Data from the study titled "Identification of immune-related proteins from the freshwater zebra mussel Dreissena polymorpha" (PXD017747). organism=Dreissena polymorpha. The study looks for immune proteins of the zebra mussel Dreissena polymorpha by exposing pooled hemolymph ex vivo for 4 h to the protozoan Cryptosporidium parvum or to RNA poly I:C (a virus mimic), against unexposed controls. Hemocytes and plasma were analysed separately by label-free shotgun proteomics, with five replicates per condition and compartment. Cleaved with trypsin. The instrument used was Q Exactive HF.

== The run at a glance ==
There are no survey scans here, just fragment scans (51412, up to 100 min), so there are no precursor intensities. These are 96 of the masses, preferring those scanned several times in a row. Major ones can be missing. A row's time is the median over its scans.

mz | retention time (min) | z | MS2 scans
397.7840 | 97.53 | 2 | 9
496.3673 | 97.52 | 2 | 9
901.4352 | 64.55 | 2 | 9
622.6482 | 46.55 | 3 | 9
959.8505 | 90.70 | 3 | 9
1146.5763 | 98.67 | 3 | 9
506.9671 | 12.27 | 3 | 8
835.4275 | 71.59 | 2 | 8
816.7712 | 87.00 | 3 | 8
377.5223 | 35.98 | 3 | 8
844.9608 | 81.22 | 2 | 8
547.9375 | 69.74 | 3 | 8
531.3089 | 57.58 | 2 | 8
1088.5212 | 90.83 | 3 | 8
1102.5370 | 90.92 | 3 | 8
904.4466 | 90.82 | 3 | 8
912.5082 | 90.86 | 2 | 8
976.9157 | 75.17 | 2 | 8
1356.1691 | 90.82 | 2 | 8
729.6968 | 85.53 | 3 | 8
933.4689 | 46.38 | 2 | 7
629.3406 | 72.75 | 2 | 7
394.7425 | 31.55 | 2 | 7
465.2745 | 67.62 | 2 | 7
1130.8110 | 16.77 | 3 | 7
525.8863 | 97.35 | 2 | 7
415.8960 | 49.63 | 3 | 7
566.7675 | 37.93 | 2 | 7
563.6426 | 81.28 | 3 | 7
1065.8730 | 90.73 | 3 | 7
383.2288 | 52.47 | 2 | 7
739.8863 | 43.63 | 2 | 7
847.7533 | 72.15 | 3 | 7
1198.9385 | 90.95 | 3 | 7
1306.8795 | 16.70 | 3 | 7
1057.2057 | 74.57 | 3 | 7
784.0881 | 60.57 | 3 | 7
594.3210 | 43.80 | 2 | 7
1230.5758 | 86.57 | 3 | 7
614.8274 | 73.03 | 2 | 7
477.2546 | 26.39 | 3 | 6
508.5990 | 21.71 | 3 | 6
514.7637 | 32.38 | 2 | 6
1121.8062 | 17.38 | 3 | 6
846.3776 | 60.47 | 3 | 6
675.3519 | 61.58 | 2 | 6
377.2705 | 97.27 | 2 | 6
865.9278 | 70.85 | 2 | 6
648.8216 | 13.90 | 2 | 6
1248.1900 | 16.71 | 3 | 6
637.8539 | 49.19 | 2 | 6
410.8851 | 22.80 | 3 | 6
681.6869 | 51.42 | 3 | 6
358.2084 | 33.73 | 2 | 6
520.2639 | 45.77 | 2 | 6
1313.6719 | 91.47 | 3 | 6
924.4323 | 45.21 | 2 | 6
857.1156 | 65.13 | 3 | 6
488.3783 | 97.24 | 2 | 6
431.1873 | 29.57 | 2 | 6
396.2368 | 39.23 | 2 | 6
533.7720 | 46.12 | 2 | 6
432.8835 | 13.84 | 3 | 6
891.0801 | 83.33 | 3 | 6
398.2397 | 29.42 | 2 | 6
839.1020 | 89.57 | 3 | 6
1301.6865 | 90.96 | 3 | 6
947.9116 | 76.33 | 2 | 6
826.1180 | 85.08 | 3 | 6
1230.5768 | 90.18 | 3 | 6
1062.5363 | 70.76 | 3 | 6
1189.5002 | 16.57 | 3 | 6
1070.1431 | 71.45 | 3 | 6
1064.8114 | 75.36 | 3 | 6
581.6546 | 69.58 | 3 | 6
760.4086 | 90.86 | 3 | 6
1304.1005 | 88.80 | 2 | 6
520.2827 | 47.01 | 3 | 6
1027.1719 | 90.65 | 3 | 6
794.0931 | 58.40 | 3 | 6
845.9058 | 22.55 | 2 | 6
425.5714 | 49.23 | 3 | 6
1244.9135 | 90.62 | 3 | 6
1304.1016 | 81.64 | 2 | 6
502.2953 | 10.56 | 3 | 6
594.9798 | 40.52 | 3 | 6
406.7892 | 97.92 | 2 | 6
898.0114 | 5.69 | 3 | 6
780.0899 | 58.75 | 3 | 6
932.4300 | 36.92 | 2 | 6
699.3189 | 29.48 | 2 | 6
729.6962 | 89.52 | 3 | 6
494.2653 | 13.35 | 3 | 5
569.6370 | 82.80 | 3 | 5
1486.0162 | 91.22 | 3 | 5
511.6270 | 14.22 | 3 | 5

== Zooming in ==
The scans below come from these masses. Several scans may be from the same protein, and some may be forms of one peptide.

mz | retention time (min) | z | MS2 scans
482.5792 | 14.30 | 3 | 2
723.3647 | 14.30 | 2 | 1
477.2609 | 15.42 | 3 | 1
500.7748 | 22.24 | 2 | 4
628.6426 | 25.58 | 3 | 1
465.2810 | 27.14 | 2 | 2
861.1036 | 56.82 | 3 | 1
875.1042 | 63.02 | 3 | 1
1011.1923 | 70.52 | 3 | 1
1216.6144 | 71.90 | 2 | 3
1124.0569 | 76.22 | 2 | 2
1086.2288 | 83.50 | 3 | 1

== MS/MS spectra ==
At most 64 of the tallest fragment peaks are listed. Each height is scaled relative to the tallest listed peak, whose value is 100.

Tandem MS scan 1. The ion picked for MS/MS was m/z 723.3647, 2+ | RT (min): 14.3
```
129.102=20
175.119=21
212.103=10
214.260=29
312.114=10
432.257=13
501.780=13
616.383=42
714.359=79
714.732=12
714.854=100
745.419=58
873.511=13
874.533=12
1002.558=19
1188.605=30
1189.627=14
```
Assignment: QEADEKEALKER, very strong
What each peak is: p-NH3²⁺ 714.854, p-H2O²⁺ 714.359, y6 745.419, y5 616.383, y10 1188.605, y1 175.119, y8 1002.558, y3 432.257, y8²⁺ 501.780, y7 873.511, b3-NH3 312.114

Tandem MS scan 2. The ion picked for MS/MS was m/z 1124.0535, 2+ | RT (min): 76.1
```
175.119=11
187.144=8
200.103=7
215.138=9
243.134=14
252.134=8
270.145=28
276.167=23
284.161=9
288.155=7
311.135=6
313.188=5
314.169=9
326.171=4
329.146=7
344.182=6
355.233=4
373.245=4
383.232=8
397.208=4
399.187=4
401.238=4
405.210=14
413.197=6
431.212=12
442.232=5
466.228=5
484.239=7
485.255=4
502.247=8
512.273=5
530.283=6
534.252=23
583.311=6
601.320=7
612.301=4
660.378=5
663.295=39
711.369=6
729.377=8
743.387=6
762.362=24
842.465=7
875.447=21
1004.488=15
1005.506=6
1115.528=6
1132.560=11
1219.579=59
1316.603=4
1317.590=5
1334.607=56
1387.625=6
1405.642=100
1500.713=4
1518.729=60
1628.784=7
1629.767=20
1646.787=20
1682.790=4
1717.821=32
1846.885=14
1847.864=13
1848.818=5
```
Assignment: VSTLEAQLADSQELVEEETR, very strong
What each peak is: y12 1405.642, y13 1518.729, y10 1219.579, y11 1334.607, y5 663.295, y15 1717.821, b3-H2O 270.145, y6 762.362, y4 534.252, y2 276.167, y7 875.447, y14-NH3 1629.767, y14 1646.787, y8 1004.488, int LE 243.134, y3 405.210, int STLE 431.212, y1 175.119, int LEA 314.169, int TL 215.138, int TL-CO 187.144, b7 729.377, b4-H2O 383.232, y14-H2O 1628.784, int EAQ 329.146, b8 842.465, b3 288.155, int AQ 200.103, b6 601.320, y12-H2O 1387.625, b7-H2O 711.369, b5 530.283, b6-H2O 583.311, int EAQ-H2O 311.135, int TLE 344.182, int AQL 313.188, b5-H2O 512.273, int LEAQ 442.232, y11-NH3 1317.590, y11-H2O 1316.603, y13-H2O 1500.713, a4 373.245, b4 401.238, int TLE-H2O 326.171

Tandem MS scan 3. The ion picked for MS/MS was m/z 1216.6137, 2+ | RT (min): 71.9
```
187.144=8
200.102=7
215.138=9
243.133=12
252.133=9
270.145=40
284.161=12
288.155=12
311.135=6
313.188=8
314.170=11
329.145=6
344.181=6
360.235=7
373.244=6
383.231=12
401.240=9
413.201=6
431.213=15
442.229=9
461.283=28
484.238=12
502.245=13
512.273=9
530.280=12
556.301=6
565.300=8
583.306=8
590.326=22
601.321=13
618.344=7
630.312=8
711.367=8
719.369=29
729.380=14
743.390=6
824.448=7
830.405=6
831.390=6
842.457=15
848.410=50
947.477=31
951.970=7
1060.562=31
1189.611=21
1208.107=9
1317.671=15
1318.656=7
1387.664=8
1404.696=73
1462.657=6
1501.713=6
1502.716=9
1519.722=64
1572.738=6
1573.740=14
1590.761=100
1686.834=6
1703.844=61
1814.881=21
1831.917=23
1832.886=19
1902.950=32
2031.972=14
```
Compared with scan 2, this peptide measures about 185.12 Da heavier. Shared peaks include that scan's b3, b4, b5, b6, b7 and b8. Moved by the same mass: that scan's y1 to 360.235 (y3 here), y2 to 461.283 (y4 here), y3 to 590.326 (y5 here), y4 to 719.369 (y6 here), y5 to 848.410 (y7 here).
Assignment: VSTLEAQLADSQELVEEETRGK, very strong
What each peak is: y14 1590.761, y12 1404.696, y13 1519.722, y15 1703.844, y7 848.410, b3-H2O 270.145, y17 1902.950, y8 947.477, y9 1060.562, y6 719.369, y4 461.283, y16 1831.917, y5 590.326, y16-NH3 1814.881, y10 1189.611, y11 1317.671, int STLE 431.213, b8 842.457, y18 2031.972, b7 729.380, y14-NH3 1573.740, b6 601.321, b3 288.155, b5 530.280, b4-H2O 383.231, int LE 243.133, int LEA 314.170, b5-H2O 512.273, int TL 215.138, p-NH3²⁺ 1208.107, b4 401.240, y13-NH3 1502.716, int LEAQ 442.229, b6-H2O 583.306, b7-H2O 711.367, y12-NH3 1387.664, int TL-CO 187.144, int AQL 313.188, y17²⁺ 951.970, y3 360.235, int AQ 200.102, b8-H2O 824.448, int EAQ-H2O 311.135, y15-NH3 1686.834, y14-H2O 1572.738, y7-H2O 830.405, int EAQ 329.145, a4 373.244, y13-H2O 1501.713, y7-NH3 831.390, int TLE 344.181

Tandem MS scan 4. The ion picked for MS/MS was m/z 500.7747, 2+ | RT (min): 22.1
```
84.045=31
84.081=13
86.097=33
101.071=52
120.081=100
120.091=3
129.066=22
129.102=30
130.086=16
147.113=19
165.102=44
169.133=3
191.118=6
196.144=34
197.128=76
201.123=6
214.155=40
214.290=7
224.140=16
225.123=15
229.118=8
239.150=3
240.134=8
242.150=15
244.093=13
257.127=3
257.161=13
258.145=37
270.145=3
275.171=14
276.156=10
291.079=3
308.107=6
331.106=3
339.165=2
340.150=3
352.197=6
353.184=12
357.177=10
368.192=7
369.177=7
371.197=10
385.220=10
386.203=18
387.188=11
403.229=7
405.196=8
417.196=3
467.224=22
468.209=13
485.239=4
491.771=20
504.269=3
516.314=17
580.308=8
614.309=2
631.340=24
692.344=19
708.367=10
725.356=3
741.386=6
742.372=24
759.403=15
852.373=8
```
Assignment: QIQDLQQK, very strong
What each peak is: a1 101.071, a2 214.155, y2-NH3 258.145, imm. L/I 86.097, imm. Q-NH3 84.045, y1-H2O 129.102, y6-NH3 742.372, y5 631.340, b4-H2O 467.224, p-H2O²⁺ 491.771, y1 147.113, y3-NH3 386.203, y4 516.314, y1-NH3 130.086, b2-H2O 224.140, b2-NH3 225.123, b2 242.150, y6 759.403, y2 275.171, b4-NH3 468.209, y2-H2O 257.161, imm. K-NH3 84.081, int QD 244.093, b3-NH3 353.184, y3-H2O 385.220, b6-H2O 708.367, y6-H2O²⁺ 371.197, int IQD 357.177, b5-H2O 580.308, int DL 229.118, y3 403.229, b3-H2O 352.197, int DL-CO 201.123, y6-H2O 741.386, b4 485.239, y5-NH3 614.309

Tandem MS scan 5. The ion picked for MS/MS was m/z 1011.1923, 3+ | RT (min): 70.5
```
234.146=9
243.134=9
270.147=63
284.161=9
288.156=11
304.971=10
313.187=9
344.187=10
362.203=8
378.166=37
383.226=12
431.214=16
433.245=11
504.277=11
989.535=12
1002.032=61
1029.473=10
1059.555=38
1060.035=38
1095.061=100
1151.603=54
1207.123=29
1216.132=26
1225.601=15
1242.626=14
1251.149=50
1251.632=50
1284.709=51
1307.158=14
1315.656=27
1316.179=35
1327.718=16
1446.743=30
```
Assignment: VSTLEAQLADSQELVEEETRGKLAAQSK picked at isotope +1, strong
What each peak is: y20²⁺ 1095.061, b3-H2O 270.147, y18²⁺ 1002.032, y21²⁺ 1151.603, y23²⁺ 1251.149, y19²⁺ 1059.555, y13 1446.743, y22-NH3²⁺ 1207.123, y24²⁺ 1315.656, int STLE 431.214, b12-H2O 1225.601, y24-NH3²⁺ 1307.158, y23-NH3²⁺ 1242.626, b4-H2O 383.226, y5 504.277, y4 433.245, b3 288.156, y3-H2O 344.187, y2 234.146, int AQL 313.187, int LE 243.134, y3 362.203

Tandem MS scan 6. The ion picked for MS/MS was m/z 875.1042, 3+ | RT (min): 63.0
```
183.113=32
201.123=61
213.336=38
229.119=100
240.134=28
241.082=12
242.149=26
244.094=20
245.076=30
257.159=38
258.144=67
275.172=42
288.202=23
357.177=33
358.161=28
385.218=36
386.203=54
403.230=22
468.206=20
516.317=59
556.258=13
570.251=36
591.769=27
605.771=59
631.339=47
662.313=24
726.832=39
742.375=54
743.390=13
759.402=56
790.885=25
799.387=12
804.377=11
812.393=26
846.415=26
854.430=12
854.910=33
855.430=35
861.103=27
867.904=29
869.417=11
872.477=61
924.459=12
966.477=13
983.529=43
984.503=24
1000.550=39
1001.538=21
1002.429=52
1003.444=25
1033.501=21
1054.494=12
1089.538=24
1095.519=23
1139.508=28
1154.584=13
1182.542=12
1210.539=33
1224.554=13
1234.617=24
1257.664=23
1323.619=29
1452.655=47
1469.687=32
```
Against scan 4, the neutral mass is about 1622.76 Da heavier. The peaks in common include scan 4's y2, y3, y4, y5 and y6.
Assignment: LDEEEETRHALEK[+43.0058]QIQDLQQK, strong
What each peak is: b2 229.119, y2-NH3 258.144, y7 872.477, a2 201.123, y4 516.317, b10²⁺ 605.771, y6 759.402, y6-NH3 742.375, y3-NH3 386.203, b8 1002.429, b12 1452.655, y5 631.339, y8-NH3 983.529, y2 275.172, y8 1000.550, b12²⁺ 726.832, y2-H2O 257.159, b9²⁺ 570.251, y3-H2O 385.218, b10 1210.539, int IQD 357.177, int DE 245.076, b11 1323.619, b14-NH3²⁺ 867.904, b3 358.161, b9 1139.508, b13²⁺ 812.393, int QI 242.149, b11²⁺ 662.313, y3 403.230, int QD 244.094, a10 1182.542, b15-NH3²⁺ 924.459, b17²⁺ 1054.494, p-NH3³⁺ 869.417

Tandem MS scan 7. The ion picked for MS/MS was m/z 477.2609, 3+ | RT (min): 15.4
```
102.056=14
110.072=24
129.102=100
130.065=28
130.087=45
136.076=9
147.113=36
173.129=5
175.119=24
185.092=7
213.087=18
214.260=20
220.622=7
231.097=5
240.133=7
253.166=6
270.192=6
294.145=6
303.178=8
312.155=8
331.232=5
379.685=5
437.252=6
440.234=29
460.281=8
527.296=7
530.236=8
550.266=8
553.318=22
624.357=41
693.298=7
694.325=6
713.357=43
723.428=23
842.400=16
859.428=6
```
Assignment: LRQEADEKEALK, very strong
What each peak is: y1-H2O 129.102, y1-NH3 130.087, b6 713.357, y1 147.113, b7 842.400, imm. E 102.056, b9²⁺ 550.266, y4 460.281, b4 527.296, b2-NH3 253.166, b2 270.192, y3 331.232
Probably mixed in: ETVALHQR (2+), giving y1 175.119, b2 231.097, y2 303.178, y3 440.234, y4 553.318, y5 624.357, y6 723.428

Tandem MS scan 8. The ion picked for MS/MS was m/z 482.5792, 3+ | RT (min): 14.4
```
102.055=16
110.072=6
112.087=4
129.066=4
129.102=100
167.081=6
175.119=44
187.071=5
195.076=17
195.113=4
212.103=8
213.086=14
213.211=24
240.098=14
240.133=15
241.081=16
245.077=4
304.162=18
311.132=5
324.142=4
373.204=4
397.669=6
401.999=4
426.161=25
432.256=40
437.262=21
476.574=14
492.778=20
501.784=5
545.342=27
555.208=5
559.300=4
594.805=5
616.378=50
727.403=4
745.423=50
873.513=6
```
Same neutral mass as scan 1, at another charge and at about the same time. The peaks in common include that scan's y1, y3, y5, y6, y7 and y8²⁺.
Assignment: QEADEKEALKER, very strong
What each peak is: y6 745.423, y5 616.378, y1 175.119, y3 432.256, y4 545.342, b4-H2O 426.161, y7²⁺ 437.262, y8-H2O²⁺ 492.778, y2 304.162, b2-NH3 241.081, imm. E 102.055, p-H2O³⁺ 476.574, b2-H2O 240.098, y7 873.513, b5-H2O 555.208, y8²⁺ 501.784, int AD 187.071, b3-H2O 311.132, y9²⁺ 559.300, y6-H2O 727.403, int DE 245.077, imm. R-NH3 112.087

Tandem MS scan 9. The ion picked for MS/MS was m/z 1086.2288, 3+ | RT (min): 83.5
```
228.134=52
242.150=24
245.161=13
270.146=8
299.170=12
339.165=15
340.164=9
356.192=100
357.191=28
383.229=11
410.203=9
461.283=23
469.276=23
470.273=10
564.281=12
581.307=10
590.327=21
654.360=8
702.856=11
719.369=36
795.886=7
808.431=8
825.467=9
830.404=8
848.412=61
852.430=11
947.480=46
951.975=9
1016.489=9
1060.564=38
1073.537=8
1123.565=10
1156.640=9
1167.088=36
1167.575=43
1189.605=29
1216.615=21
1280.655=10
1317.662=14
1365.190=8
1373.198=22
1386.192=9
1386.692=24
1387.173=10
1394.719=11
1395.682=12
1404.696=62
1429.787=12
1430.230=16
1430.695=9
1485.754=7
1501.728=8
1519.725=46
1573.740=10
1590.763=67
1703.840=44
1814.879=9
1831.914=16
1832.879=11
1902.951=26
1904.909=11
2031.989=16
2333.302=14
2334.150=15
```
Compared with scan 3, this peptide measures about 824.45 Da heavier. The peaks in common include scan 3's y12, y13, y14, y15, y16, y17, y17²⁺ and y18.
Assignment: NIQLGQK[+43.0058]VSTLEAQLADSQELVEEETRGK, strong
What each peak is: b3 356.192, y14 1590.763, y12 1404.696, y7 848.412, b2 228.134, y13 1519.725, y8 947.480, y15 1703.840, y9 1060.564, y21²⁺ 1167.088, y6 719.369, y10 1189.605, int GQK[+43.0058] 357.191, y17 1902.951, y12-H2O 1386.692, int IQ 242.150, b4 469.276, y4 461.283, y5 590.327, y22²⁺ 1216.615, y18 2031.989, y16 1831.914, b3-NH3 339.165, y11 1317.662, int QLG 299.170, y25²⁺ 1394.719, y15²⁺ 852.430, y12²⁺ 702.856, y20²⁺ 1123.565, int LGQK[+43.0058] 470.273, y14-NH3 1573.740, b7 825.467, y18²⁺ 1016.489, y16-NH3 1814.879, y17²⁺ 951.975, y25-NH3²⁺ 1386.192, b6 654.360, b7-NH3 808.431, y7-H2O 830.404, y13-H2O 1501.728, y14²⁺ 795.886

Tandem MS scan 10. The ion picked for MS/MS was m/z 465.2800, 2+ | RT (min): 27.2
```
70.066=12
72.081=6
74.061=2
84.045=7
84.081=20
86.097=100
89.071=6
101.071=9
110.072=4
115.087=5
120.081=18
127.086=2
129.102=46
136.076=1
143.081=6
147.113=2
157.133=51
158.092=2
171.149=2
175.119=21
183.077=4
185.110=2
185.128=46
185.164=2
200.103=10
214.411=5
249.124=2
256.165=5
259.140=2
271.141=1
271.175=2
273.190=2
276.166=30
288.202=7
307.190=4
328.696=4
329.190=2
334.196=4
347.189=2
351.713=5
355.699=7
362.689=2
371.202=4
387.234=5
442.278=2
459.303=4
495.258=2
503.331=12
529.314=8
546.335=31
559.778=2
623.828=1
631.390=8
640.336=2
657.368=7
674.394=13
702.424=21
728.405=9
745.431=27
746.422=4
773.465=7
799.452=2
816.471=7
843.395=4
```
Assignment: LAAQSK[+43.0058]LR, strong
What each peak is: imm. L/I 86.097, a2 157.133, b2 185.128, y4 546.335, y6 745.431, y1 175.119, y5 674.394, int AQ 200.103, y6-NH3 728.405, imm. Q 101.071, y4-NH3 529.314, y7 816.471, y5-NH3 657.368, imm. Q-NH3 84.045, y2 288.202, int AA 143.081, int AA-CO 115.087, b3 256.165, y3 459.303, y5-H2O²⁺ 328.696, y3-NH3 442.278, y2-NH3 271.175, y5-NH3²⁺ 329.190, int SK[+43.0058] 259.140, y1-NH3 158.092, int AAQ 271.141

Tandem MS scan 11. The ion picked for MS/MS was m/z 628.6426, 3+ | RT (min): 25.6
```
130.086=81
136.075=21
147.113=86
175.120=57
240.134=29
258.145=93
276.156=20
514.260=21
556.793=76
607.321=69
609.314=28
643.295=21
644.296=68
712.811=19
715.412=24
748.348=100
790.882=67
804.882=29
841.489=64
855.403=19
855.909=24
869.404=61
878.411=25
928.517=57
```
Assignment: ERLDEEEETRHALEK, very strong
What each peak is: b12²⁺ 748.348, y2-H2O 258.145, y1 147.113, y1-NH3 130.086, y9²⁺ 556.793, b10²⁺ 644.296, y13-H2O²⁺ 790.882, b14²⁺ 869.404, b13²⁺ 804.882, b4 514.260, b5 643.295, y2 276.156, b11²⁺ 712.811

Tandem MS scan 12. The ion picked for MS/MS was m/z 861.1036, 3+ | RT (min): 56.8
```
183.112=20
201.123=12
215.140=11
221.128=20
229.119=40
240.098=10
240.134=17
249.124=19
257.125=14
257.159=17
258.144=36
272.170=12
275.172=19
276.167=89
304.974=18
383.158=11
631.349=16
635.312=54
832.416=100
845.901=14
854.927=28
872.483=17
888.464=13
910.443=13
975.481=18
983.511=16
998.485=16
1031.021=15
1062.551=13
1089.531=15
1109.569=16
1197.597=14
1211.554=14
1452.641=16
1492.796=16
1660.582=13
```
Assignment: LDEEEETRHALEKQIQDLQQK picked at isotope +1, strong
What each peak is: b2 229.119, y2-NH3 258.144, b14²⁺ 854.927, y2 275.172, b16²⁺ 975.481, y2-H2O 257.159, y7 872.483, y8-NH3 983.511, b12 1452.641, y5 631.349, b18²⁺ 1089.531, b14-H2O²⁺ 845.901, a2 201.123

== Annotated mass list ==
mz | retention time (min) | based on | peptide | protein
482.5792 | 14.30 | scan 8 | QEADEKEALKER | Myosin motor domain-containing protein (A0A9D4RDQ0)
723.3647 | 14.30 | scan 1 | QEADEKEALKER | Myosin motor domain-containing protein (A0A9D4RDQ0)
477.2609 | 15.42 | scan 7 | LRQEADEKEALK | Myosin motor domain-containing protein (A0A9D4RDQ0)
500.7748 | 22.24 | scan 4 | QIQDLQQK | Myosin motor domain-containing protein (A0A9D4RDQ0)
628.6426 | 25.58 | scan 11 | ERLDEEEETRHALEK | Myosin motor domain-containing protein (A0A9D4RDQ0)
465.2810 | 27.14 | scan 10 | LAAQSK[+43.0058]LR | Myosin motor domain-containing protein (A0A9D4RDQ0)
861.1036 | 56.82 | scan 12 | LDEEEETRHALEKQIQDLQQK picked at isotope +1 | Myosin motor domain-containing protein (A0A9D4RDQ0)
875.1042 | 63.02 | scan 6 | LDEEEETRHALEK[+43.0058]QIQDLQQK | Myosin motor domain-containing protein (A0A9D4RDQ0)
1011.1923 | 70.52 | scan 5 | VSTLEAQLADSQELVEEETRGKLAAQSK picked at isotope +1 | Myosin motor domain-containing protein (A0A9D4RDQ0)
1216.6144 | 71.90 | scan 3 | VSTLEAQLADSQELVEEETRGK | Myosin motor domain-containing protein (A0A9D4RDQ0)
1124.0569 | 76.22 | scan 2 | VSTLEAQLADSQELVEEETR | Myosin motor domain-containing protein (A0A9D4RDQ0)
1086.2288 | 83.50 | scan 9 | NIQLGQK[+43.0058]VSTLEAQLADSQELVEEETRGK | Myosin motor domain-containing protein (A0A9D4RDQ0)

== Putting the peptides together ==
- Scans 1, 2, 3, 4, 5, 6, 7, 8, 9, 10, 11 and 12: 10 peptides of Myosin motor domain-containing protein (DPMN_026642, A0A9D4RDQ0). These scans cover residues 1196-1265 of its 1856 residues.